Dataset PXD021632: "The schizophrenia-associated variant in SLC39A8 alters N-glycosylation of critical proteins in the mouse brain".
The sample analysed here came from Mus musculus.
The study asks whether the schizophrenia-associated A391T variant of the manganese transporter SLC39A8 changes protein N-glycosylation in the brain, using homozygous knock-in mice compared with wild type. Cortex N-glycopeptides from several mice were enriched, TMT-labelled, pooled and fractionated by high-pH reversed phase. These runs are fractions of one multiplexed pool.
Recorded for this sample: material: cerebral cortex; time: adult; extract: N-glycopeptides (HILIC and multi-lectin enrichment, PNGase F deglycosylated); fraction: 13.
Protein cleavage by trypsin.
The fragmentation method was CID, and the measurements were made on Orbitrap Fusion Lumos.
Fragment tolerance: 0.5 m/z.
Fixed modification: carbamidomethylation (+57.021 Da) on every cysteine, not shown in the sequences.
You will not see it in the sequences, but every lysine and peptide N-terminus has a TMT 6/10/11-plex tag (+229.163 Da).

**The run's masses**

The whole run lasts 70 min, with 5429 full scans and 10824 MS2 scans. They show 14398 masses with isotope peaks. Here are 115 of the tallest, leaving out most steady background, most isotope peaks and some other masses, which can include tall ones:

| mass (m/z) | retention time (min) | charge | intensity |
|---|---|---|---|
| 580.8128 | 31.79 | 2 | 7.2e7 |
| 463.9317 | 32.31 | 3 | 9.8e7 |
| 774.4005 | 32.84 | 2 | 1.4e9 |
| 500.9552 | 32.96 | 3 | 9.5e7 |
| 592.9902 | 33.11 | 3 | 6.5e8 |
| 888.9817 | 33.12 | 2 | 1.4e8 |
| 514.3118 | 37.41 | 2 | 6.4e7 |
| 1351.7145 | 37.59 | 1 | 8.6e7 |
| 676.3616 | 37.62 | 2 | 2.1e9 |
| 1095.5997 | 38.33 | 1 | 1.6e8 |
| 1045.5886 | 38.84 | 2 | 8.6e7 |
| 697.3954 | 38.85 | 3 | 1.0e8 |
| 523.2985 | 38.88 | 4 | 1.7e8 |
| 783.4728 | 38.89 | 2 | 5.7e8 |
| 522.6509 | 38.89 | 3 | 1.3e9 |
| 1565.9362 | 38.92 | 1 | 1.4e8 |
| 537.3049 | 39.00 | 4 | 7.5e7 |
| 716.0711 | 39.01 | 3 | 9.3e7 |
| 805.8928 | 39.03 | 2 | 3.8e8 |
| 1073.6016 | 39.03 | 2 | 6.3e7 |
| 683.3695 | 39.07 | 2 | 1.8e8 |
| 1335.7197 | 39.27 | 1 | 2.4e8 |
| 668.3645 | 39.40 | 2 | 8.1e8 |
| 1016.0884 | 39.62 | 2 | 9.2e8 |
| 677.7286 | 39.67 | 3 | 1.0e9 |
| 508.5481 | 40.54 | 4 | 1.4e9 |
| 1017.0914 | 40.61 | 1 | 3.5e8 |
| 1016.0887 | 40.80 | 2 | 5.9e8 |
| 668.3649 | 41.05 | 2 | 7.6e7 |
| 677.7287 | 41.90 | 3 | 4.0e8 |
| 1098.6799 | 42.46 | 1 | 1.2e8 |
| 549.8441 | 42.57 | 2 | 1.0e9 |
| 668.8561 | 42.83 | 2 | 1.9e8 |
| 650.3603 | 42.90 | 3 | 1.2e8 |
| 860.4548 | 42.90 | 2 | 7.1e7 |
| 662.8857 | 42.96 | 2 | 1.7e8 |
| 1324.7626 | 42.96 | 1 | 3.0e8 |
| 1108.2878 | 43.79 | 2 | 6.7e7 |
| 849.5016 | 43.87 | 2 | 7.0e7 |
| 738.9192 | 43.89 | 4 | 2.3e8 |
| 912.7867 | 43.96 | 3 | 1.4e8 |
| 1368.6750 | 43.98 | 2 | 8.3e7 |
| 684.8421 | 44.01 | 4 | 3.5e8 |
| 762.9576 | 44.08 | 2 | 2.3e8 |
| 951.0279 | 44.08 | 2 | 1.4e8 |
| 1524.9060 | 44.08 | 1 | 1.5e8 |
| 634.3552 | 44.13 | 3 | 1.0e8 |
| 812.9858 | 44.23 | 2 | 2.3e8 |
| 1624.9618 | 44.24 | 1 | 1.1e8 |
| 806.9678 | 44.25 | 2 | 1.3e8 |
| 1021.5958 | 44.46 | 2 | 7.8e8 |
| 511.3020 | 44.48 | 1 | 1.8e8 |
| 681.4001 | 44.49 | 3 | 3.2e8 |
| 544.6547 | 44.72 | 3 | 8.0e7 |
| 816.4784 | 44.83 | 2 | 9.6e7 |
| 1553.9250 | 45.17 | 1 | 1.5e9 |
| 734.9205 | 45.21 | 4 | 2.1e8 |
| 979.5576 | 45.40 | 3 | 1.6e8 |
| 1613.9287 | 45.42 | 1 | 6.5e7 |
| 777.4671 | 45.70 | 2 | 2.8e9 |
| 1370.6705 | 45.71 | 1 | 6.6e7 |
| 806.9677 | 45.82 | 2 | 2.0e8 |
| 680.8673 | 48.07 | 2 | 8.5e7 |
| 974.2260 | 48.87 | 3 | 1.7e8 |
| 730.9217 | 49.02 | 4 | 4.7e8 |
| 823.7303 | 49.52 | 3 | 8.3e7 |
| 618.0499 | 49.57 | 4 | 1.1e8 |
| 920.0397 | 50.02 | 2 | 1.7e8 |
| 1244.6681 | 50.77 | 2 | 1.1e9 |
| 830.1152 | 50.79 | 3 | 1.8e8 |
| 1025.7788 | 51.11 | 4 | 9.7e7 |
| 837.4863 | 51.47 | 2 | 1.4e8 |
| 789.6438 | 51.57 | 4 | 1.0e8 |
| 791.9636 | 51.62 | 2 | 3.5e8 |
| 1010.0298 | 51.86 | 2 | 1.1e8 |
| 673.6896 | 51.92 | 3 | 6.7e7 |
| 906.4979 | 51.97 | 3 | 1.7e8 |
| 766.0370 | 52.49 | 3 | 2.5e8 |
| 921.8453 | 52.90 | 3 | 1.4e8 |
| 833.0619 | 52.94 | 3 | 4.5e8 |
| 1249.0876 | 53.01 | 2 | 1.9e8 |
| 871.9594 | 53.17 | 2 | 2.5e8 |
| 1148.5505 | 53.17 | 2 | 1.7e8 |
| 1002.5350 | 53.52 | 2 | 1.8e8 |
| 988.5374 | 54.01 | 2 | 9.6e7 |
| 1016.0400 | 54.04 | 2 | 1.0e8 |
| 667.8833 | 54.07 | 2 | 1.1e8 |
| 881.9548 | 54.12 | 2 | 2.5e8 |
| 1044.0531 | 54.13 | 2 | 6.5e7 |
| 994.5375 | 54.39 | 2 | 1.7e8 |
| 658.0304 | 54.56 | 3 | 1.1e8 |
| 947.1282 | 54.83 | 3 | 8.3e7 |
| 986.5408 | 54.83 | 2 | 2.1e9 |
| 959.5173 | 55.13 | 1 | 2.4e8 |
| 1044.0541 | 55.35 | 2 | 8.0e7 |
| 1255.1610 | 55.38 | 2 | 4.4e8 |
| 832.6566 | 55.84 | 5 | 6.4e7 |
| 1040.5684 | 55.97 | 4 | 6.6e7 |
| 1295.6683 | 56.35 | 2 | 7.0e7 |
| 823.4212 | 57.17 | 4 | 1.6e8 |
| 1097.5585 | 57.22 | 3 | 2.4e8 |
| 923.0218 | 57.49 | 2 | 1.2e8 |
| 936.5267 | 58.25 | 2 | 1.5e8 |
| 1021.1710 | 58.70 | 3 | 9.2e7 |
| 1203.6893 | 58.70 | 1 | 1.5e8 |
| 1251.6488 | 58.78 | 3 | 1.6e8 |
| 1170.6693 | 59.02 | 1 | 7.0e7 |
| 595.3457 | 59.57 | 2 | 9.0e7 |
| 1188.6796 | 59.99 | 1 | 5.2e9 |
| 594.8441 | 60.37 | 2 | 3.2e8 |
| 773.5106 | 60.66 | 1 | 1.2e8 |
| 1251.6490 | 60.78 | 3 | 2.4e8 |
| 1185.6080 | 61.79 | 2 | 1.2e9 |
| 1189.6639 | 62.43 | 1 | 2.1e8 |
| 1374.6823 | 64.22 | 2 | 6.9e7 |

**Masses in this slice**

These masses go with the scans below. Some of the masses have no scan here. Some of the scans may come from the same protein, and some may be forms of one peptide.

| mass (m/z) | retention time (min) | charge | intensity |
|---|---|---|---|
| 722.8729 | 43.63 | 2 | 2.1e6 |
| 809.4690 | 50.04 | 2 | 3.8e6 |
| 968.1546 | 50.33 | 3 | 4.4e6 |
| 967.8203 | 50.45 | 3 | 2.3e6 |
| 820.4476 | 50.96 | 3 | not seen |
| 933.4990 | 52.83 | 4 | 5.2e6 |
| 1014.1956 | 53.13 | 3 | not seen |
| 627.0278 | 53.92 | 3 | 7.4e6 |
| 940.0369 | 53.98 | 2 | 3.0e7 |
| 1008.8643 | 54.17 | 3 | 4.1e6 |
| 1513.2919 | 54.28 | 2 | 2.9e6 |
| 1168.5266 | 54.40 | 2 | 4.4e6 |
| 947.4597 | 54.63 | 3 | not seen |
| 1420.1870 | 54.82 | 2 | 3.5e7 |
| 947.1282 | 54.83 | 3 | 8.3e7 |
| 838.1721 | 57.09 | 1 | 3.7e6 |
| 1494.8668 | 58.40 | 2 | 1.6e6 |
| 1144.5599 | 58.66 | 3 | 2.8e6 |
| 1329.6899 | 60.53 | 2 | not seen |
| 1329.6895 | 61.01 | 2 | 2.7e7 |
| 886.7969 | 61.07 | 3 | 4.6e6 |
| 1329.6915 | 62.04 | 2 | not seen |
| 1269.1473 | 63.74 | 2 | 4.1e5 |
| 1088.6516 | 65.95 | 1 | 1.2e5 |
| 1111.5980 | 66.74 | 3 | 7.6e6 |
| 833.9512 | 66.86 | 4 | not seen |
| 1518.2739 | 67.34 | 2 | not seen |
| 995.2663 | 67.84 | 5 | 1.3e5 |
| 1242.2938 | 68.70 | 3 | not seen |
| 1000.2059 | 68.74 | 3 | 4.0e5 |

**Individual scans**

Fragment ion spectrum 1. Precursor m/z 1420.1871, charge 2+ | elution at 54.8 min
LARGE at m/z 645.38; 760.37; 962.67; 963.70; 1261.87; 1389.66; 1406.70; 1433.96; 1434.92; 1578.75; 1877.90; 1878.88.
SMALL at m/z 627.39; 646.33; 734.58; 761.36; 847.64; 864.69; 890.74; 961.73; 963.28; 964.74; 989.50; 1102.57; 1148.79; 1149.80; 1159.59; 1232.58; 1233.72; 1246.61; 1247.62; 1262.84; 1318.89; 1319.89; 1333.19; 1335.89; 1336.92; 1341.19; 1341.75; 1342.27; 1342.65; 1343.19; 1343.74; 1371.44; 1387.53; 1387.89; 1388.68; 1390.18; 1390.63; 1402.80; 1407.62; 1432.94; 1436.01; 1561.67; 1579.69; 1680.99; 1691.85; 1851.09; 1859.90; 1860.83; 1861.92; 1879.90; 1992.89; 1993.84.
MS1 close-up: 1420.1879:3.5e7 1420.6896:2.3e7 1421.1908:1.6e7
Ions assigned:
645.38 y5
760.37 y6
989.50 y8
1102.57 y9
1159.59 y10
1246.61 y11
1406.70 y12
1578.75 y14
1691.85 y15
1877.90 y16
1992.89 y17
734.58 b2
847.64 b3
962.67 b4
1148.79 b5
1261.87 b6
1318.89 b7
1433.96 b8
1680.99 b10
1851.09 b12
627.39 y5-18
1388.68 y12-18
1389.66 y12-17
1561.67 y14-17
1859.90 y16-18
1860.83 y16-17
646.33 y5 M+1
1149.80 b5 M+1
1247.62 y11 M+1
1262.84 b6 M+1
1319.89 b7 M+1
1407.62 y12 M+1
1434.92 b8 M+1
1579.69 y14 M+1
1861.92 y16-17 M+1
1878.88 y16 M+1
1993.84 y17 M+1
Sequence: FKLDWLGN[+0.9840]CSGLNDDSYGYR (98%)
From: Sodium/potassium-transporting ATPase subunit beta-1 (Atp1b1, P14094)

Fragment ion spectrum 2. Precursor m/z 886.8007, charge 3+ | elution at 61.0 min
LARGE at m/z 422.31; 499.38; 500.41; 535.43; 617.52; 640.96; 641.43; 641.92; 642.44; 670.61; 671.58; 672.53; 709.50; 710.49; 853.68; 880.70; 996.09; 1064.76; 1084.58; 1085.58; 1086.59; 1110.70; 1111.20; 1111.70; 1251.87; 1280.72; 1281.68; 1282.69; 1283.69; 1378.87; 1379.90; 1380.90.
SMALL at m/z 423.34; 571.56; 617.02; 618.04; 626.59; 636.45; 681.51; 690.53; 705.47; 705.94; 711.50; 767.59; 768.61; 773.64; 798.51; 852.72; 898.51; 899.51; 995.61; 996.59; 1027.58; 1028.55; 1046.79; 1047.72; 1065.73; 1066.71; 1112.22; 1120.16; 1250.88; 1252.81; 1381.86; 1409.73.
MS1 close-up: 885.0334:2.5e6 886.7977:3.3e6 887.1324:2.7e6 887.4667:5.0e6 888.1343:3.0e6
Ions assigned:
422.31 y3
535.43 y4
636.45 y5
898.51 y7
1027.58 y8
1084.58 y9
1280.72 y11
640.96 y11(2+)
571.56 b3
670.61 b4
767.59 b5
880.70 b6
1064.76 b8
1250.88 b9
1378.87 b10
1046.79 b8-18
852.72 a6
423.34 y3 M+1
Sequence: VELVPLPSWQPVGEN[+0.9840]FTLSCR (95%)
From: Intercellular adhesion molecule 5 (Icam5, Q60625)

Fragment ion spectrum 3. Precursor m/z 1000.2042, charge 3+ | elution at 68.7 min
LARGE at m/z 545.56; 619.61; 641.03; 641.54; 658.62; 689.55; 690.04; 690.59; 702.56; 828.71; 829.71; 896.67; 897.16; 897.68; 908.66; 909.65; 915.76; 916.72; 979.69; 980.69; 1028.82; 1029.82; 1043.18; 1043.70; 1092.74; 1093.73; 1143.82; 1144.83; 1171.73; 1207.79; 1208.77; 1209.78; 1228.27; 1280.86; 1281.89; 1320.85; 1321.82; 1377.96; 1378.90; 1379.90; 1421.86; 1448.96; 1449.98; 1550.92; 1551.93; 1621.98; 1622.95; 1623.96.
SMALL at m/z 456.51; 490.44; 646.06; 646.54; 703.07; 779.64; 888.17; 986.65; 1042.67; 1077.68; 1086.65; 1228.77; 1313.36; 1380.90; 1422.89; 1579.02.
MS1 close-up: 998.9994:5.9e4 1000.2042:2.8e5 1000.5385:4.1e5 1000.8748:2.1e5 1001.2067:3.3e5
Ions assigned:
545.56 y5
658.62 y6
828.71 y8
915.76 y9
1028.82 y10
1143.82 y11
1280.86 y12
641.03 y12(2+)
1377.96 y13
689.55 y13(2+)
1448.96 y14
896.67 y17(2+)
456.51 b2
619.61 b3
779.64 b4
908.66 b5
979.69 b6
1092.74 b7
1207.79 b8
1320.85 b9
1421.86 b10
1550.92 b11
1621.98 b12
1042.67 b16(2+)
829.71 y8 M+1
909.65 b5 M+1
916.72 y9 M+1
980.69 b6 M+1
1029.82 y10 M+1
1093.73 b7 M+1
1144.83 y11 M+1
1208.77 b8 M+1
1281.89 y12 M+1
1321.82 b9 M+1
1378.90 y13 M+1
1422.89 b10 M+1
1551.93 b11 M+1
1622.95 b12 M+1
Sequence: LLYCEALN[+0.9840]LTEAPHN[+0.9840]LSGLLGLSLR (95%)
From: Leucine-rich repeat transmembrane neuronal protein 1 (Lrrtm1, Q8K377)

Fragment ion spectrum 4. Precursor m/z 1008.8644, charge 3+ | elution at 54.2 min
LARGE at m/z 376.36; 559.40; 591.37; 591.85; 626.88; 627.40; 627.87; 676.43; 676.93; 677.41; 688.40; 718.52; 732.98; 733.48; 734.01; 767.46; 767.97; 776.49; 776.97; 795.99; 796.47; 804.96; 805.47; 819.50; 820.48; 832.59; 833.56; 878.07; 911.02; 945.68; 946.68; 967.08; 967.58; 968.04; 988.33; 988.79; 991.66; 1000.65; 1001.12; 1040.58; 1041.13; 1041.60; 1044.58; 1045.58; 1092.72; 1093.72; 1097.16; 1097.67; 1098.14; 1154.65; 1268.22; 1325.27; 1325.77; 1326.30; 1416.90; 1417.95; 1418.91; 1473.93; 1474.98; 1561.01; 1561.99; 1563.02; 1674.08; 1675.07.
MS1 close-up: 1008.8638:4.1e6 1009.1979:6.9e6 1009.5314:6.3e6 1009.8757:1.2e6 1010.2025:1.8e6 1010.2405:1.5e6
Ions assigned:
376.36 y1
718.52 y4
832.59 y5
945.68 y6
1092.72 y7
1416.90 y10
1473.93 y11
1561.01 y12
1674.08 y13
559.40 b3
688.40 b4
819.50 b5
1044.58 b7
591.37 b8(2+)
626.88 b9(2+)
676.43 b10(2+)
732.98 b11(2+)
776.49 b12(2+)
804.96 b13(2+)
967.08 b16(2+)
1040.58 b17(2+)
1097.16 b18(2+)
1268.22 b21(2+)
1325.27 b22(2+)
878.07 y14-18(2+)
767.46 b12-18(2+)
795.99 b13-18(2+)
820.48 b5 M+1
833.56 y5 M+1
946.68 y6 M+1
1045.58 b7 M+1
1093.72 y7 M+1
1417.95 y10 M+1
1474.98 y11 M+1
1561.99 y12 M+1
1675.07 y13 M+1
Sequence: VDDEMPQHAVLSGPNLFINN[+0.9840]LNK (45%) / VDDEMPQHAVLSGPNLFIN[+0.9840]NLNK (25%) / VDDEMPQHAVLSGPNLFINNLN[+0.9840]K (20%)
The site of the modification is ambiguous.
From: Cell adhesion molecule 1 (Cadm1, Q8R5M8)

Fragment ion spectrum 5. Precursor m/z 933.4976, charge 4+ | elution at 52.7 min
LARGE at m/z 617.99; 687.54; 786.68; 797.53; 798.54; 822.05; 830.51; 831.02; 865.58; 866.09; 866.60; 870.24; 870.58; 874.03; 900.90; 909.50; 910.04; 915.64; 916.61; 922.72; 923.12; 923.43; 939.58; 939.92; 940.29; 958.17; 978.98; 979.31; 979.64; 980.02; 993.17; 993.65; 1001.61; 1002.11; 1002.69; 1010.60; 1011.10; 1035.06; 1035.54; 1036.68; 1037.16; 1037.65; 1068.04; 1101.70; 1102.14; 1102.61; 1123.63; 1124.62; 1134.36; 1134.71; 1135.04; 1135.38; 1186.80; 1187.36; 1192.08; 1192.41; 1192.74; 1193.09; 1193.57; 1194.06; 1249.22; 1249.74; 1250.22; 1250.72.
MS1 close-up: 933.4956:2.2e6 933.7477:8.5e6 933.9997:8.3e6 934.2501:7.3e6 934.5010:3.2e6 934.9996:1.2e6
Ions assigned:
797.53 y6
1123.63 y10
874.03 y16(2+)
909.50 y17(2+)
1001.61 y19(2+)
1101.70 y21(2+)
1249.22 y24(2+)
687.54 b5
786.68 b6
915.64 b7
617.99 b9(2+)
1036.68 b18(2+)
798.54 y6 M+1
916.61 b7 M+1
1124.62 y10 M+1
Sequence: TVTVGVEYRPVVAELAASPPSVRPGGN[+0.9840]FTLTCR (85%)
From: Intercellular adhesion molecule 5 (Icam5, Q60625)

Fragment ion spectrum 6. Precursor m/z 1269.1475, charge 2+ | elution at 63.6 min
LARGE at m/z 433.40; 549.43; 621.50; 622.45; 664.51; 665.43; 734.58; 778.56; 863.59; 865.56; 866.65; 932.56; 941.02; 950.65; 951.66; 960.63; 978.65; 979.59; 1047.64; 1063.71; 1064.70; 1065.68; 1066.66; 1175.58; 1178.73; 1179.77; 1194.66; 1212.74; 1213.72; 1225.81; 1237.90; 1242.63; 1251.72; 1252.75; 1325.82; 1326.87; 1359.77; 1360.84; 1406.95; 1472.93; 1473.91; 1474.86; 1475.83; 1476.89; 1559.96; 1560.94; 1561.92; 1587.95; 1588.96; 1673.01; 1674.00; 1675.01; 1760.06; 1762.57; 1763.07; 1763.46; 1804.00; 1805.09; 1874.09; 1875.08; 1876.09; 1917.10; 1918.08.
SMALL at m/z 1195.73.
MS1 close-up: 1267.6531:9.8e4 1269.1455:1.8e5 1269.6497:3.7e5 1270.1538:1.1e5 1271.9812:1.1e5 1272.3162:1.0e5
Ions assigned:
433.40 y2
621.50 y4
734.58 y5
863.59 y6
950.65 y7
1063.71 y8
1178.73 y9
1325.82 y10
1472.93 y11
1559.96 y12
1673.01 y13
1760.06 y14
1874.09 y15
549.43 b3
664.51 b4
778.56 b5
865.56 b6
978.65 b7
1212.74 b9
1359.77 b10
1474.86 b11
1587.95 b12
1804.00 b14
1917.10 b15
932.56 y7-18
960.63 b7-18
1047.64 b8-18
1194.66 b9-18
622.45 y4 M+1
665.43 b4 M+1
866.65 b6 M+1
951.66 y7 M+1
979.59 b7 M+1
1064.70 y8 M+1
1179.77 y9 M+1
1213.72 b9 M+1
1326.87 y10 M+1
1360.84 b10 M+1
1475.83 b11 M+1
1560.94 y12 M+1
1588.96 b12 M+1
1674.00 y13 M+1
1805.09 b14 M+1
1875.08 y15 M+1
1918.08 b15 M+1
Sequence: GYVN[+0.9840]NSLSFFDLSELGMGK (85%) / GYVNN[+0.9840]SLSFFDLSELGMGK (15%)
The site of the modification is ambiguous.
From: Anoctamin-3 (Ano3, A2AHL1)

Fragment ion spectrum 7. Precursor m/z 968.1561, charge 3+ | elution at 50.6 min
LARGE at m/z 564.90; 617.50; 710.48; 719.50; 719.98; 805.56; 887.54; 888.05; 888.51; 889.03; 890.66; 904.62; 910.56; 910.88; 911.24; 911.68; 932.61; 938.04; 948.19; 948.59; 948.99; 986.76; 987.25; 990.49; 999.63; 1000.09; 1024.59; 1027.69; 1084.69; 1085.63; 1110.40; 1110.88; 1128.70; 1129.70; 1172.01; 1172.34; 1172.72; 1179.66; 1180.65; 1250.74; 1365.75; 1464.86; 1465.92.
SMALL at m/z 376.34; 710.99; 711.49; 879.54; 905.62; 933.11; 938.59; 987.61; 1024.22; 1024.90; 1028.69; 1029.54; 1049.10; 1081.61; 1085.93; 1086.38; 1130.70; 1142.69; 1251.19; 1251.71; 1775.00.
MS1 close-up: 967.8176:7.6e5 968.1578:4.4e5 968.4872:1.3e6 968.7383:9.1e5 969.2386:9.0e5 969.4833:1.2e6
Ions assigned:
376.34 y1
805.56 y4
904.62 y5
1179.66 y7
1365.75 y9
1464.86 y10
887.54 y13(2+)
938.04 y14(2+)
890.66 b6
1027.69 b7
1128.70 b8
564.90 b8(2+)
719.50 b11(2+)
1049.10 b17(2+)
710.48 b11-18(2+)
933.11 b15-18(2+)
999.63 b16(2+) or a7
905.62 y5 M+1
1028.69 b7 M+1
1129.70 b8 M+1
1180.65 y7 M+1
1465.92 y10 M+1
Sequence: LNQASFHTPPN[+0.9840]VSVCDVNWEK via the M+1 peak (35%)
From: Synaptophysin-like protein 1 (Sypl1, O09117), if the peptide is right

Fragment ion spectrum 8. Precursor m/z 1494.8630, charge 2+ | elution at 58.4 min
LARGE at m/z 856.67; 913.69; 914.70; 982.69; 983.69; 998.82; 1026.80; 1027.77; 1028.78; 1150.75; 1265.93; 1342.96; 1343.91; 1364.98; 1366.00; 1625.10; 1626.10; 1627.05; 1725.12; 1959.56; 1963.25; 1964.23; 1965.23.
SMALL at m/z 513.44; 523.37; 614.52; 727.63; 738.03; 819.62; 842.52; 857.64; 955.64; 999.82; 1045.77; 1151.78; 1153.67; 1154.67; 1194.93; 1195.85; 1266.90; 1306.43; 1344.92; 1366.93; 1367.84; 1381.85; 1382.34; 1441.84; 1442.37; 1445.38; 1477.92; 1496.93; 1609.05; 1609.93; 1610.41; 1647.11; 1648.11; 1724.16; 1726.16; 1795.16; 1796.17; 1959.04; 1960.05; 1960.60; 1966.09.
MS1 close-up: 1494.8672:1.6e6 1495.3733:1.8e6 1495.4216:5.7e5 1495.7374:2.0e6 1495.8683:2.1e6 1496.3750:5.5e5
Ions assigned:
1045.77 y7
1342.96 y10
1625.10 y13
1724.16 y14
1795.16 y15
1963.25 y17
513.44 b3
614.52 b4
727.63 b5
856.67 b6
913.69 b7
1026.80 b8
1194.93 b10
1265.93 b11
1364.98 b12
1647.11 b15
998.82 a8
857.64 b6 M+1
1027.77 b8 M+1
1195.85 b10 M+1
1266.90 b11 M+1
1343.91 y10 M+1
1366.00 b12 M+1
1626.10 y13 M+1
1648.11 b15 M+1
1796.17 y15 M+1
1964.23 y17 M+1
Sequence: ALVTLEGIPAAVPGQPAELQLN[+0.9840]VTK (65%) / ALVTLEGIPAAVPGQPAELQ[+0.9840]LNVTK (25%)
The site of the modification is ambiguous.
From: Intercellular adhesion molecule 5 (Icam5, Q60625)

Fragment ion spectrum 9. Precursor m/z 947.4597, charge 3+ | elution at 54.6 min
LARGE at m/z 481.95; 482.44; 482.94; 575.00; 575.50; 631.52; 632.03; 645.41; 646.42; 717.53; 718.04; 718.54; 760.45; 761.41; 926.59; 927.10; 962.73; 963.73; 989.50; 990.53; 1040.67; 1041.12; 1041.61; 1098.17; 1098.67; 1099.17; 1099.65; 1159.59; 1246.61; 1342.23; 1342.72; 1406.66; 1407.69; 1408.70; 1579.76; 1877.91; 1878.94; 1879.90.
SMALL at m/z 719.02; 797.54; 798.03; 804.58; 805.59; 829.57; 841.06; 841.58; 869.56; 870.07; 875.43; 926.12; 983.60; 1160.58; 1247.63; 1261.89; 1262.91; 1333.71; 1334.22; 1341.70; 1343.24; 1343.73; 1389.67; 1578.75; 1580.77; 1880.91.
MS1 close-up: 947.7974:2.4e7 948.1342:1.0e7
Ions assigned:
645.41 y5
760.45 y6
875.43 y7
989.50 y8
1159.59 y10
1246.61 y11
1406.66 y12
1578.75 y14
1877.91 y16
962.73 b4
481.95 b4(2+)
575.00 b5(2+)
1261.89 b6
631.52 b6(2+)
797.54 b9(2+)
841.06 b10(2+)
869.56 b11(2+)
926.12 b12(2+)
1040.67 b14(2+)
1098.17 b15(2+)
1389.67 y12-17
829.57 b3-18
717.53 b8(2+) or b2-17
646.42 y5 M+1
963.73 b4 M+1
1160.58 y10 M+1
1247.63 y11 M+1
1262.91 b6 M+1
1407.69 y12 M+1
Sequence: FKLDWLGN[+0.9840]CSGLNDDSYGYR via the M+1 peak (75%) / FKLDWLGN[+0.9840]CSGLN[+0.9840]DDSYGYR (15%)
The extra dalton could be deamidation or an isotope peak.
From: Sodium/potassium-transporting ATPase subunit beta-1 (Atp1b1, P14094)

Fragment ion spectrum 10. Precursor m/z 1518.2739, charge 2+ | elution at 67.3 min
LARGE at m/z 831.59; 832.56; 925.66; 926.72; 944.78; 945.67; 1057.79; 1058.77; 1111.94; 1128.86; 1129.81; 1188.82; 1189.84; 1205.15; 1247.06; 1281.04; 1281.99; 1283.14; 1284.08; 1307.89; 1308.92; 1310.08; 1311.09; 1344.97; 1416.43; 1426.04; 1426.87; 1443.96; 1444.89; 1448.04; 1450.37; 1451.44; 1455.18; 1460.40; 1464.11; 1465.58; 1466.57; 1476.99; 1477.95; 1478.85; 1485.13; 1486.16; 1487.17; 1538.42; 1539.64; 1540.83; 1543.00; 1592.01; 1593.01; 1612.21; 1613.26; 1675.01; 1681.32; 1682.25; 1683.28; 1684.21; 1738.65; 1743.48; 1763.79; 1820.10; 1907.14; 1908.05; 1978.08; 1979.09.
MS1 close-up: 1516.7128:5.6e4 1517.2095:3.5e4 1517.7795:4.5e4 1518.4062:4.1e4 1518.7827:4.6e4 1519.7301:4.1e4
Ions assigned:
925.66 y7
1443.96 y12
1820.10 y15
1907.14 y16
1978.08 y17
831.59 b6
944.78 b7
1057.79 b8
1128.86 b9
1476.99 b12
1592.01 b13
1344.97 b11-18
832.56 b6 M+1
945.67 b7 M+1
1058.77 b8 M+1
1129.81 b9 M+1
1444.89 y12 M+1
1477.95 b12 M+1
1593.01 b13 M+1
1979.09 y17 M+1
Sequence: QTSVADLLASFNDQSTSDYLVVYLR via the M+1 peak (70%) / QTSVADLLASFN[+0.9840]DQSTSDYLVVYLR (15%)
The extra dalton could be deamidation or an isotope peak.
From: Ubiquitin thioesterase OTUB1 (Otub1, Q7TQI3)

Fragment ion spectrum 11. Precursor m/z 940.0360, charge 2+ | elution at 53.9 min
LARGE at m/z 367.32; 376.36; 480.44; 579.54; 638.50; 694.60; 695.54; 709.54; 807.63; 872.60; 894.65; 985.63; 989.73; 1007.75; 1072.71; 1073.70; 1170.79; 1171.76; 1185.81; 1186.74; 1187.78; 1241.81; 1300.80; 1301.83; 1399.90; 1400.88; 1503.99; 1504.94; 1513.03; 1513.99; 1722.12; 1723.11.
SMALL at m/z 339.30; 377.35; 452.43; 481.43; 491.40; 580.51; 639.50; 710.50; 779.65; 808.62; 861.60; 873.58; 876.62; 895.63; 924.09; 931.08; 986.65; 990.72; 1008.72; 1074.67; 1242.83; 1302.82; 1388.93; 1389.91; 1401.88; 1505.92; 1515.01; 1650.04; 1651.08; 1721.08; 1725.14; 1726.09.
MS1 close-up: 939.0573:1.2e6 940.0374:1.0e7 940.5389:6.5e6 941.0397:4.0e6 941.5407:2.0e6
Ions assigned:
376.36 y1
491.40 y2
638.50 y3
709.54 y4
872.60 y5
985.63 y6
1072.71 y7
1185.81 y8
1300.80 y9
1399.90 y10
1513.03 y11
367.32 b1
480.44 b2
579.54 b3
694.60 b4
807.63 b5
894.65 b6
1007.75 b7
1170.79 b8
1241.81 b9
1388.93 b10
1503.99 b11
876.62 b6-18
989.73 b7-18
339.30 a1
452.43 a2
779.65 a5
931.08 parent-18(2+)
377.35 y1 M+1
481.43 b2 M+1
580.51 b3 M+1
639.50 y3 M+1
695.54 b4 M+1
710.50 y4 M+1
808.62 b5 M+1
873.58 y5 M+1
895.63 b6 M+1
986.65 y6 M+1
1008.72 b7 M+1
1073.70 y7 M+1
1171.76 b8 M+1
1186.74 y8 M+1
1242.83 b9 M+1
1301.83 y9 M+1
1389.91 b10 M+1
1400.88 y10 M+1
1504.94 b11 M+1
1513.99 y11 M+1
Sequence: HLVN[+0.9840]ISLYAFN[+0.9840]K (99%)
From: Voltage-dependent calcium channel subunit alpha-2/delta-1 (Cacna2d1, O08532)

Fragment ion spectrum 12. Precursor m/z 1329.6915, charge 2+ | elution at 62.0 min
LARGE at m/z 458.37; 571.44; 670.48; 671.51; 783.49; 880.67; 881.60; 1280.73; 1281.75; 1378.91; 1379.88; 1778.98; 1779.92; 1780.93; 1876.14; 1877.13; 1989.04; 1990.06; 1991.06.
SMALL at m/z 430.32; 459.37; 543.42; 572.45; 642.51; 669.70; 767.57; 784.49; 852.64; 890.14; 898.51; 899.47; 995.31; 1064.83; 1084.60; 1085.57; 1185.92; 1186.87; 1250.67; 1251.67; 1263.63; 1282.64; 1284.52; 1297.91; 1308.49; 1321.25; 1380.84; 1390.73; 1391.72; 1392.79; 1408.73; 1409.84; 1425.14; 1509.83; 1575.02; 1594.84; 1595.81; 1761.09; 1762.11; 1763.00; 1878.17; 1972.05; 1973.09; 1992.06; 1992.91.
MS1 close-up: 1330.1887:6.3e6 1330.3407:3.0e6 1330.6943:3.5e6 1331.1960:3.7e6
Same neutral mass as scan 2, at another charge. The peaks in common include scan 2's b4, b5, b6, b8, b10, y7, y9 and y11.
Ions assigned:
783.49 y6
898.51 y7
1084.60 y9
1280.73 y11
1408.73 y12
1594.84 y13
1778.98 y15
890.14 y15(2+)
1989.04 y17
995.31 y17(2+)
458.37 b2
571.44 b3
670.48 b4
767.57 b5
880.67 b6
1064.83 b8
1378.91 b10
1575.02 b12
1761.09 b14
1876.14 b15
1263.63 y11-17
1390.73 y12-18
1391.72 y12-17
1972.05 y17-17
430.32 a2
543.42 a3
642.51 a4
852.64 a6
459.37 b2 M+1
572.45 b3 M+1
671.51 b4 M+1
784.49 y6 M+1
881.60 b6 M+1
899.47 y7 M+1
1085.57 y9 M+1
1281.75 y11 M+1
1379.88 b10 M+1
1392.79 y12-17 M+1
1409.84 y12 M+1
1595.81 y13 M+1
1762.11 b14 M+1
1779.92 y15 M+1
1877.13 b15 M+1
1973.09 y17-17 M+1
1990.06 y17 M+1
Sequence: VELVPLPSWQPVGEN[+0.9840]FTLSCR (98%)
From: Intercellular adhesion molecule 5 (Icam5, Q60625)

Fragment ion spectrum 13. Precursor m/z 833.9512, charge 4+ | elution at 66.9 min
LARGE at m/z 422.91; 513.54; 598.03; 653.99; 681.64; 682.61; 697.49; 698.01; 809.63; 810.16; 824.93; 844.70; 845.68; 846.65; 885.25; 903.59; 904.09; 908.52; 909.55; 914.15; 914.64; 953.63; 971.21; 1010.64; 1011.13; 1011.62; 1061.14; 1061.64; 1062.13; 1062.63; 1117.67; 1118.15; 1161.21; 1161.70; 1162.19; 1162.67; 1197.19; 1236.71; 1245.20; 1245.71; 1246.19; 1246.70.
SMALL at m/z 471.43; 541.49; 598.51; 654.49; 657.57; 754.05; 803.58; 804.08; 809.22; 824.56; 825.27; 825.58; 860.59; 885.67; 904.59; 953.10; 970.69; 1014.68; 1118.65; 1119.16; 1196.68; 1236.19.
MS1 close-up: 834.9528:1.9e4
Ions assigned:
908.52 y8
754.05 y13(2+)
803.58 y14(2+)
903.59 y16(2+)
953.10 y17(2+)
1010.64 y18(2+)
1061.14 y19(2+)
1117.67 y20(2+)
1161.21 y21(2+)
1196.68 y22(2+)
1245.20 y23(2+)
513.54 b3
681.64 b5
844.70 b6
914.15 b16(2+)
970.69 b17(2+)
1236.19 y23-18(2+)
682.61 b5 M+1
845.68 b6 M+1
909.55 y8 M+1
Sequence: VALPAYPASLTDVSLVLSELRPN[+0.9840]DSGVYR (85%)
From: Brevican core protein (Bcan, Q61361)

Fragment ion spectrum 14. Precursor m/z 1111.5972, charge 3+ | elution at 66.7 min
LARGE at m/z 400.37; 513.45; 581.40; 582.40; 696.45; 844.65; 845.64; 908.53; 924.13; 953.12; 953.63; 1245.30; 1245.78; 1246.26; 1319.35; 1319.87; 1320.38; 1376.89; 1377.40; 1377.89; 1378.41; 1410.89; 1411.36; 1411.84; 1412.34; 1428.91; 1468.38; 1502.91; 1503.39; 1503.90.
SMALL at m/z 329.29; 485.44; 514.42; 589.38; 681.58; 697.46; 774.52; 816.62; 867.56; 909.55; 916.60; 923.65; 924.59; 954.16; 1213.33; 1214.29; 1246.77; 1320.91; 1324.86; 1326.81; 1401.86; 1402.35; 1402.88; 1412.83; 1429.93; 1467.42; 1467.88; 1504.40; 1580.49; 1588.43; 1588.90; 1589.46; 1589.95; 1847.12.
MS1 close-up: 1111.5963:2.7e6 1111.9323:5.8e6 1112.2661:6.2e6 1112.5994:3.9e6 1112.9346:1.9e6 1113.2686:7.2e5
Same neutral mass as scan 13, at another charge and at about the same time. Shared peaks include scan 13's b3, b5, b6, y8, y17(2+) and y23(2+).
Ions assigned:
581.40 y5
696.45 y6
908.53 y8
589.38 y10(2+)
953.12 y17(2+)
774.52 y21(3+)
1245.30 y23(2+)
1326.81 y24(2+)
1467.42 y27(2+)
1502.91 y28(2+)
329.29 b1
400.37 b2
513.45 b3
681.58 b5
844.65 b6
1428.91 b12
1213.33 b21(2+)
1319.35 b23(2+)
1376.89 b24(2+)
1588.90 y14-17
1401.86 y26-18(2+)
923.65 b7-18
924.59 b7-17
485.44 a3
816.62 a6
1410.89 y26(2+) or b12-18
514.42 b3 M+1
582.40 y5 M+1
697.46 y6 M+1
845.64 b6 M+1
909.55 y8 M+1
1429.93 b12 M+1
Sequence: VALPAYPASLTDVSLVLSELRPN[+0.9840]DSGVYR (90%)
From: Brevican core protein (Bcan, Q61361)

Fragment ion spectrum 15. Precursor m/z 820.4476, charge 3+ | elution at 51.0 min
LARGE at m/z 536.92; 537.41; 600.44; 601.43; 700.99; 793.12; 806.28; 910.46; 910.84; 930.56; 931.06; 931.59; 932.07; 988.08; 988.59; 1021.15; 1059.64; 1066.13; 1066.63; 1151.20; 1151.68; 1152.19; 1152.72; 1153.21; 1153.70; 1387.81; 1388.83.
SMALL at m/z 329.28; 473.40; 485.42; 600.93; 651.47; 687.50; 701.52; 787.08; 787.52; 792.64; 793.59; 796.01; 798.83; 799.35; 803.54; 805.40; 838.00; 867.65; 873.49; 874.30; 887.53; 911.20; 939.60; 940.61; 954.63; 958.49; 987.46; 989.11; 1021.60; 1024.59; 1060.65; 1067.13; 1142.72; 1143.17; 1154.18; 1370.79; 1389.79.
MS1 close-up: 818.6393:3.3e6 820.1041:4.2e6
Ions assigned:
887.53 y7
958.49 y8
1059.64 y9
1387.81 y12
930.56 y14(2+)
988.08 y15(2+)
1066.13 y17(2+)
329.28 b1
485.42 b3
600.44 b4
536.92 b6(2+)
600.93 b7(2+)
651.47 b8(2+)
700.99 b9(2+)
787.08 b11(2+)
911.20 b13(2+)
1021.15 b15(2+)
1143.17 b17(2+)
1370.79 y12-17
939.60 b14(2+) or b5-18
1060.65 y9 M+1
1388.83 y12 M+1
Sequence: VGVN[+0.9840]KN[+0.9840]QTVTATFGYPFR (98%)
From: Synaptophysin-like protein 1 (Sypl1, O09117)

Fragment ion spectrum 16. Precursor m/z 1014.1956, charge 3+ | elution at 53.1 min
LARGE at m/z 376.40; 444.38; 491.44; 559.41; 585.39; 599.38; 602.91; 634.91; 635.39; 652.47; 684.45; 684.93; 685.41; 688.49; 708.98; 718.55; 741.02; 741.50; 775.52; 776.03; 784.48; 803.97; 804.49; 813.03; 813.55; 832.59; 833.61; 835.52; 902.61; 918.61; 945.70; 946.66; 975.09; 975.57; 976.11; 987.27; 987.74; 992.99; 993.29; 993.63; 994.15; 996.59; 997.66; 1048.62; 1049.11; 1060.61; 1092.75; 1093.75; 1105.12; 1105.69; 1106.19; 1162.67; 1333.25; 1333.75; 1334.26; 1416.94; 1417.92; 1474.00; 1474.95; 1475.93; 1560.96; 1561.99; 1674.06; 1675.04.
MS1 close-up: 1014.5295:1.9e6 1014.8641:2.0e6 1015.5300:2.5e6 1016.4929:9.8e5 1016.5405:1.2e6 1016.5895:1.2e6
Ions assigned:
376.40 y1
491.44 y2
718.55 y4
832.59 y5
945.70 y6
1092.75 y7
1416.94 y10
708.98 y10(2+)
1474.00 y11
1560.96 y12
1674.06 y13
444.38 b2
559.41 b3
688.49 b4
835.52 b5
1060.61 b7
599.38 b8(2+)
634.91 b9(2+)
684.45 b10(2+)
741.02 b11(2+)
784.48 b12(2+)
813.03 b13(2+)
918.61 b15(2+)
975.09 b16(2+)
1048.62 b17(2+)
1105.12 b18(2+)
1333.25 b22(2+)
833.61 y5 M+1
946.66 y6 M+1
1093.75 y7 M+1
1417.92 y10 M+1
1474.95 y11 M+1
1561.99 y12 M+1
1675.04 y13 M+1
Sequence: VDDEM[+15.9949]PQHAVLSGPNLFINNLN[+0.9840]K (75%) / VDDEM[+15.9949]PQHAVLSGPNLFINN[+0.9840]LNK (20%)
The site of the modification is ambiguous.
From: Cell adhesion molecule 1 (Cadm1, Q8R5M8)

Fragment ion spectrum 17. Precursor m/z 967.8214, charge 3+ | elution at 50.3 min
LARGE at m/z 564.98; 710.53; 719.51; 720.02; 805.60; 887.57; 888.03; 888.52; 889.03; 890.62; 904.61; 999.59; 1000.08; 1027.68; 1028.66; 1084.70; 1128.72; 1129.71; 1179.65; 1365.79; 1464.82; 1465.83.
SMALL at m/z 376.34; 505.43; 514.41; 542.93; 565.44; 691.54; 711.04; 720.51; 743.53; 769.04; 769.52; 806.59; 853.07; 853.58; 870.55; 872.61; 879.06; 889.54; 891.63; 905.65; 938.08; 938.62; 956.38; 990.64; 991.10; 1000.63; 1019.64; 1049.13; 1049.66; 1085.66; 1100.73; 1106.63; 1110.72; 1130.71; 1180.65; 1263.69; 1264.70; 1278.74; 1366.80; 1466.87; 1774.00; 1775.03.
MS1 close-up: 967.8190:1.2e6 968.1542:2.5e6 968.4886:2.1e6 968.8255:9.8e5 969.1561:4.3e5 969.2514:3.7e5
Ions assigned:
376.34 y1
505.43 y2
691.54 y3
805.60 y4
904.61 y5
1019.64 y6
1179.65 y7
1278.74 y8
1365.79 y9
1464.82 y10
1774.00 y13
887.57 y13(2+)
938.08 y14(2+)
743.53 b5
890.62 b6
1027.68 b7
514.41 b7(2+)
1128.72 b8
564.98 b8(2+)
719.51 b11(2+)
769.04 b12(2+)
999.59 b16(2+)
1049.13 b17(2+)
1263.69 b20(2+)
872.61 b6-18
1110.72 b8-18
710.53 b11-18(2+)
853.07 b14-18(2+)
990.64 b16-18(2+)
1100.73 a8
806.59 y4 M+1
891.63 b6 M+1
905.65 y5 M+1
1028.66 b7 M+1
1129.71 b8 M+1
1180.65 y7 M+1
1366.80 y9 M+1
1465.83 y10 M+1
1775.03 y13 M+1
Sequence: LNQASFHTPPN[+0.9840]VSVCDVNWEK (95%)
From: Synaptophysin-like protein 1 (Sypl1, O09117)

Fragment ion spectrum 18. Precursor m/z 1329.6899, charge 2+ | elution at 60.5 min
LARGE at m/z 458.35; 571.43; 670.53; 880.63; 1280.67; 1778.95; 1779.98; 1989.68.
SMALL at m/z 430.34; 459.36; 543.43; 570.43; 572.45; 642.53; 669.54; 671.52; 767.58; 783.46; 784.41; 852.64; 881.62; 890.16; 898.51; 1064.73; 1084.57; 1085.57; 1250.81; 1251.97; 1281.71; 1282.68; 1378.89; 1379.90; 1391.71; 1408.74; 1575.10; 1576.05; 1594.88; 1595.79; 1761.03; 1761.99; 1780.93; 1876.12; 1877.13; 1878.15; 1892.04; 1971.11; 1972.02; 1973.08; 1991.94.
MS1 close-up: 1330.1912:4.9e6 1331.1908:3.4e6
Same precursor as scan 12, but 2 min earlier. The peaks in common include that scan's y6, y7, y9, y11, y12, y13, y15 and y15(2+).
Ions assigned:
783.46 y6
898.51 y7
1084.57 y9
1280.67 y11
1408.74 y12
1594.88 y13
1778.95 y15
890.16 y15(2+)
458.35 b2
571.43 b3
670.53 b4
767.58 b5
880.63 b6
1064.73 b8
1250.81 b9
1378.89 b10
1575.10 b12
1761.03 b14
1876.12 b15
1391.71 y12-17
430.34 a2
543.43 a3
642.53 a4
459.36 b2 M+1
572.45 b3 M+1
671.52 b4 M+1
784.41 y6 M+1
881.62 b6 M+1
1085.57 y9 M+1
1251.97 b9 M+1
1281.71 y11 M+1
1379.90 b10 M+1
1576.05 b12 M+1
1595.79 y13 M+1
1761.99 b14 M+1
1779.98 y15 M+1
1877.13 b15 M+1
Sequence: VELVPLPSWQPVGEN[+0.9840]FTLSCR (98%)
From: Intercellular adhesion molecule 5 (Icam5, Q60625)

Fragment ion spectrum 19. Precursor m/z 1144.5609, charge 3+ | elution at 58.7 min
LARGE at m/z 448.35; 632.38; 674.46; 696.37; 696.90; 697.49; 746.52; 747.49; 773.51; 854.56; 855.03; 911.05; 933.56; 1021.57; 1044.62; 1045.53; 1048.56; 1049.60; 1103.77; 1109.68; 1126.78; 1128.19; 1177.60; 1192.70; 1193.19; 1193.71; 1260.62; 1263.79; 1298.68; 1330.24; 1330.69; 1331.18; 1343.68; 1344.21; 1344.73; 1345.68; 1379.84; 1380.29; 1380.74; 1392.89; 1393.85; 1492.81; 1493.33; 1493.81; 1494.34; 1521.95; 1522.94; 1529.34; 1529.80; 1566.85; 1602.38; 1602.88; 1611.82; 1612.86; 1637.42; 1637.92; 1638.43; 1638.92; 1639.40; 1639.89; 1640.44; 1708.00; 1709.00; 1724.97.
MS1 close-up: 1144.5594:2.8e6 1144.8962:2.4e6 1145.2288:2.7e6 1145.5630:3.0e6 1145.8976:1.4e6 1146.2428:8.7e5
Ions assigned:
746.52 y4
1103.77 y5
1263.79 y6
1392.89 y7
1521.95 y8
1708.00 y9
911.05 y10(2+)
1128.19 y14(2+)
1192.70 y15(2+)
1330.24 y17(2+)
1379.84 y18(2+)
1492.81 y20(2+)
1044.62 y21(3+)
448.35 b2
674.46 b4
773.51 b5
933.56 b6
1048.56 b7
1177.60 b8
1611.82 b12
1724.97 b13
1343.68 b18(2+)
1260.62 b9-18
632.38 y3-17 or y6(2+)
747.49 y4 M+1
1049.60 b7 M+1
1393.85 y7 M+1
1522.94 y8 M+1
1612.86 b12 M+1
1709.00 y9 M+1
Sequence: AFPEVCN[+0.9840]ETMMALWEECKPCLK (99%)
From: Clusterin (Clu, Q06890)

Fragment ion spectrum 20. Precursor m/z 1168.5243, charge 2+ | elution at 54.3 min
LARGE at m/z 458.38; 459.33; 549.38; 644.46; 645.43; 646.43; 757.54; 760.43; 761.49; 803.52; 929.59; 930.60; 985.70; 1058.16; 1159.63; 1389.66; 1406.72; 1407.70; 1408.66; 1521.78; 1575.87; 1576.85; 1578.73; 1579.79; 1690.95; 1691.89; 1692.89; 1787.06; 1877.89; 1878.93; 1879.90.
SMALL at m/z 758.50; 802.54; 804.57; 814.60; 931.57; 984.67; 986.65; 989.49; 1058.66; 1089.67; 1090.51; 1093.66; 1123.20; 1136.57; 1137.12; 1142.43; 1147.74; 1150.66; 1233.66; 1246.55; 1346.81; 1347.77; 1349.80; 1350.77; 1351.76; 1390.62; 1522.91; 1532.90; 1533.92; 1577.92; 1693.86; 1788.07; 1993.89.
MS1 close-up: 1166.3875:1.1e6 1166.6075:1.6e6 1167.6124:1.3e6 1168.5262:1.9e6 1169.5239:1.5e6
Ions assigned:
645.43 y5
760.43 y6
989.49 y8
1246.55 y11
1406.72 y12
1521.78 y13
1578.73 y14
1877.89 y16
458.38 b2
644.46 b3
757.54 b4
814.60 b5
929.59 b6
1089.67 b7
1233.66 b9
1346.81 b10
1575.87 b12
1690.95 b13
1389.66 y12-17
1159.63 y10 or b8-17
459.33 b2 M+1
646.43 y5 M+1
758.50 b4 M+1
761.49 y6 M+1
930.60 b6 M+1
1090.51 b7 M+1
1347.77 b10 M+1
1390.62 y12-17 M+1
1407.70 y12 M+1
1522.91 y13 M+1
1576.85 b12 M+1
1579.79 y14 M+1
1878.93 y16 M+1
Sequence: LDWLGN[+0.9840]CSGLNDDSYGYR via the M+1 peak (90%)
From: Sodium/potassium-transporting ATPase subunit beta-1 (Atp1b1, P14094)

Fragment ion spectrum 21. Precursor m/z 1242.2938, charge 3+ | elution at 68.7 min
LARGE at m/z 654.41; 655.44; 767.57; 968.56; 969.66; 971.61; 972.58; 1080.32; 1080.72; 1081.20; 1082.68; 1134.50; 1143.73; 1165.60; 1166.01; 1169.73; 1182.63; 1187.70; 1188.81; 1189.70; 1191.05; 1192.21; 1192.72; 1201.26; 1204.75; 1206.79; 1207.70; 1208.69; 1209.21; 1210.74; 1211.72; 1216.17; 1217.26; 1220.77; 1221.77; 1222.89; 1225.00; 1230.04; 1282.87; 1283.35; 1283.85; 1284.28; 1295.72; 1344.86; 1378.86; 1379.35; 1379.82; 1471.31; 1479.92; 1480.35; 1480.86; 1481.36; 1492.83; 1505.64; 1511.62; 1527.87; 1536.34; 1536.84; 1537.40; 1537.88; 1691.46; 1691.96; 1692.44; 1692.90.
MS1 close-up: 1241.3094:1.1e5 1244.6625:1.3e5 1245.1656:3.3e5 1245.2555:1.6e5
Ions assigned:
654.41 y6
767.57 y7
969.66 y9
1082.68 y10
1379.82 y12
1492.83 y13
968.56 y18(2+)
1691.96 y32(2+)
971.61 b7
1143.73 b9
1378.86 b24(2+)
1479.92 b26(2+)
1536.34 b27(2+)
1282.87 y24-18(2+)
655.44 y6 M+1
972.58 b7 M+1
Sequence: LPSSLEN[+0.9840]ATSLSLMN[+0.9840]LTGTALCHLSDIPPDGIR (80%)
From: Signal peptide peptidase-like 2A (Sppl2a, Q9JJF9), if the peptide is right

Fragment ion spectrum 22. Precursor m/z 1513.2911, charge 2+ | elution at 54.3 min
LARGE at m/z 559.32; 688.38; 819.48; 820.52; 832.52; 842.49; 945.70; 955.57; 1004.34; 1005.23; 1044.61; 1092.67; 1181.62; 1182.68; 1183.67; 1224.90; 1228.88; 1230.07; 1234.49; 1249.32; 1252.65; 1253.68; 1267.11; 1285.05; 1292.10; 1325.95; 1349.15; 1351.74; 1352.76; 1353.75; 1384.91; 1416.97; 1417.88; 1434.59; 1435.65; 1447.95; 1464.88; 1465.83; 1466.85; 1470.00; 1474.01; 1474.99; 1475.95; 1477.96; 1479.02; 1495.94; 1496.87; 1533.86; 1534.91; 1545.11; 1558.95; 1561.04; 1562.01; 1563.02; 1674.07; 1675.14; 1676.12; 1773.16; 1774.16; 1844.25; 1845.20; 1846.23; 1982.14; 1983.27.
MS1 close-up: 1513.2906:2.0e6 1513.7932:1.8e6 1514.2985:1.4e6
Ions assigned:
832.52 y5
945.70 y6
1092.67 y7
1417.88 y10
1474.99 y11
1562.01 y12
1675.14 y13
1774.16 y14
1845.20 y15
1982.14 y16
559.32 b3
688.38 b4
819.48 b5
1044.61 b7
1181.62 b8
1252.65 b9
1351.74 b10
1464.88 b11
1325.95 b22(2+)
1533.86 b12-18
1534.91 b12-17
1182.68 b8 M+1
1253.68 b9 M+1
1465.83 b11 M+1
1475.95 y11 M+1
1563.02 y12 M+1
1676.12 y13 M+1
1846.23 y15 M+1
1983.27 y16 M+1
Sequence: VDDEMPQHAVLSGPN[+0.9840]LFINNLN[+0.9840]K (35%) / VDDEMPQHAVLSGPN[+0.9840]LFINN[+0.9840]LNK (25%) / VDDEMPQHAVLSGPN[+0.9840]LFIN[+0.9840]NLNK (15%) / VDDEMPQHAVLSGPNLFINNLN[+0.9840]K via the M+1 peak (15%)
From: Cell adhesion molecule 1 (Cadm1, Q8R5M8)

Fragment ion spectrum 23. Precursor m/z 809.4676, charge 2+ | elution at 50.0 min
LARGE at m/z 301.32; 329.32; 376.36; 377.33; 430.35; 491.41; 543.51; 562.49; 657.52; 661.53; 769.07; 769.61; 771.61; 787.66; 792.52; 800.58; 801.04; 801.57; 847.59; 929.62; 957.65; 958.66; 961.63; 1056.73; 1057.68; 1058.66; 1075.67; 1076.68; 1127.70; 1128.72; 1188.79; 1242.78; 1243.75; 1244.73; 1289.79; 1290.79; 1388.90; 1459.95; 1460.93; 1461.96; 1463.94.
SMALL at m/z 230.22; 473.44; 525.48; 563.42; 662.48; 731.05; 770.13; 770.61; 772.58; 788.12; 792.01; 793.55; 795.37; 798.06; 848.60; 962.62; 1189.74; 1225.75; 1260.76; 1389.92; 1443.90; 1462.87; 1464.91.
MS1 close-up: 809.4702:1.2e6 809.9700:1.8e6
Ions assigned:
376.36 y1
491.41 y2
562.49 y3
661.53 y4
847.59 y5
961.63 y6
1075.67 y7
1188.79 y8
1289.79 y9
329.32 b1
430.35 b2
543.51 b3
657.52 b4
771.61 b5
957.65 b6
1056.73 b7
1127.70 b8
1242.78 b9
473.44 y2-18
525.48 b3-18
1225.75 b9-17
301.32 a1
929.62 a6
800.58 parent-18(2+)
377.33 y1 M+1
563.42 y3 M+1
662.48 y4 M+1
772.58 b5 M+1
848.60 y5 M+1
958.66 b6 M+1
962.62 y6 M+1
1057.68 b7 M+1
1076.68 y7 M+1
1128.72 b8 M+1
1189.74 y8 M+1
1243.75 b9 M+1
1290.79 y9 M+1
Sequence: VTINNWVAN[+0.9840]K (99%)
From: Antithrombin-III (Serpinc1, P32261)

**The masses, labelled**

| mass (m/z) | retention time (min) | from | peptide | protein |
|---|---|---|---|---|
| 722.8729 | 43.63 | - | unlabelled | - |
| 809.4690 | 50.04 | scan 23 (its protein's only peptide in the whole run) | VTINNWVAN[+0.9840]K | Serpinc1 (rests on one peptide) |
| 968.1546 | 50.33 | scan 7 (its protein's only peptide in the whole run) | LNQASFHTPPN[+0.9840]VSVCDVNWEK via the M+1 peak (only a guess) | Sypl1, if the peptide is right (rests on one peptide) |
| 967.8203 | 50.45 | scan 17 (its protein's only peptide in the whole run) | LNQASFHTPPN[+0.9840]VSVCDVNWEK | Sypl1 (rests on one peptide) |
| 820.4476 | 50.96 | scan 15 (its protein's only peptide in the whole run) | VGVN[+0.9840]KN[+0.9840]QTVTATFGYPFR | Sypl1 (rests on one peptide) |
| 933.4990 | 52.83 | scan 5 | TVTVGVEYRPVVAELAASPPSVRPGGN[+0.9840]FTLTCR | Icam5 |
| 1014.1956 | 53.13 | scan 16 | VDDEM[+15.9949]PQHAVLSGPNLFINNLN[+0.9840]K (site uncertain) | Cadm1 |
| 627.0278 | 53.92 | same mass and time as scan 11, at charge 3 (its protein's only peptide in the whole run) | HLVN[+0.9840]ISLYAFN[+0.9840]K | Cacna2d1 (rests on one peptide) |
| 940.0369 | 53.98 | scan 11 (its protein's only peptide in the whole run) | HLVN[+0.9840]ISLYAFN[+0.9840]K | Cacna2d1 (rests on one peptide) |
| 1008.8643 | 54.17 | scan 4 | VDDEMPQHAVLSGPNLFINN[+0.9840]LNK (site uncertain) | Cadm1 |
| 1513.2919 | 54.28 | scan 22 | VDDEMPQHAVLSGPN[+0.9840]LFINNLN[+0.9840]K (modification uncertain) | Cadm1 |
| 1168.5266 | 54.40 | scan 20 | LDWLGN[+0.9840]CSGLNDDSYGYR via the M+1 peak | Atp1b1 |
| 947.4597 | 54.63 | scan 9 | FKLDWLGN[+0.9840]CSGLNDDSYGYR via the M+1 peak (uncertain) | Atp1b1 |
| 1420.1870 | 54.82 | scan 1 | FKLDWLGN[+0.9840]CSGLNDDSYGYR | Atp1b1 |
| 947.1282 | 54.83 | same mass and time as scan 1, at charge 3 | FKLDWLGN[+0.9840]CSGLNDDSYGYR | Atp1b1 |
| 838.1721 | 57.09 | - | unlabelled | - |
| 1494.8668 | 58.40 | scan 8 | ALVTLEGIPAAVPGQPAELQLN[+0.9840]VTK (site uncertain) | Icam5 |
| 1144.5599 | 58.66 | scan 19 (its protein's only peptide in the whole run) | AFPEVCN[+0.9840]ETMMALWEECKPCLK | Clu (rests on one peptide) |
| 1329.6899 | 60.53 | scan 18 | VELVPLPSWQPVGEN[+0.9840]FTLSCR | Icam5 |
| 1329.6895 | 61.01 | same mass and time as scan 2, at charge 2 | VELVPLPSWQPVGEN[+0.9840]FTLSCR | Icam5 |
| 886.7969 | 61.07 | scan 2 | VELVPLPSWQPVGEN[+0.9840]FTLSCR | Icam5 |
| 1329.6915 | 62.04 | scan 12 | VELVPLPSWQPVGEN[+0.9840]FTLSCR | Icam5 |
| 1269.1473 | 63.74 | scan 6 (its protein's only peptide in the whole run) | GYVN[+0.9840]NSLSFFDLSELGMGK (site uncertain) | Ano3 (rests on one peptide) |
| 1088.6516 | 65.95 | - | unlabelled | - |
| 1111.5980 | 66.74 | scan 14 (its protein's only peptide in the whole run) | VALPAYPASLTDVSLVLSELRPN[+0.9840]DSGVYR | Bcan (rests on one peptide) |
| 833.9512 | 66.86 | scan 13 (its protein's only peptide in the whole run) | VALPAYPASLTDVSLVLSELRPN[+0.9840]DSGVYR | Bcan (rests on one peptide) |
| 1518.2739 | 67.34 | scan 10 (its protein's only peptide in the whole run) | QTSVADLLASFNDQSTSDYLVVYLR via the M+1 peak (uncertain) | Otub1 (rests on one peptide) |
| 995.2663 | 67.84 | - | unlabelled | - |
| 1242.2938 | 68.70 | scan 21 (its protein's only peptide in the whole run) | LPSSLEN[+0.9840]ATSLSLMN[+0.9840]LTGTALCHLSDIPPDGIR (uncertain) | Sppl2a, if the peptide is right (rests on one peptide) |
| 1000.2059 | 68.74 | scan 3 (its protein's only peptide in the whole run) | LLYCEALN[+0.9840]LTEAPHN[+0.9840]LSGLLGLSLR | Lrrtm1 (rests on one peptide) |

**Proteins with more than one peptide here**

- Scans 1, 9 and 20: 2 peptides of Sodium/potassium-transporting ATPase subunit beta-1 (Atp1b1, P14094). These scans cover residues 151-170 of its 304 residues.
- Scans 2, 5, 8, 12 and 18: 3 peptides of Intercellular adhesion molecule 5 (Icam5, Q60625). These scans cover residues 123-143, 350-374 and 736-768 of its 917 residues.
- Scans 15 and 17: 2 peptides of Synaptophysin-like protein 1 (Sypl1, O09117). These scans cover residues 67-105 of its 261 residues. Scan 7 may belong here too.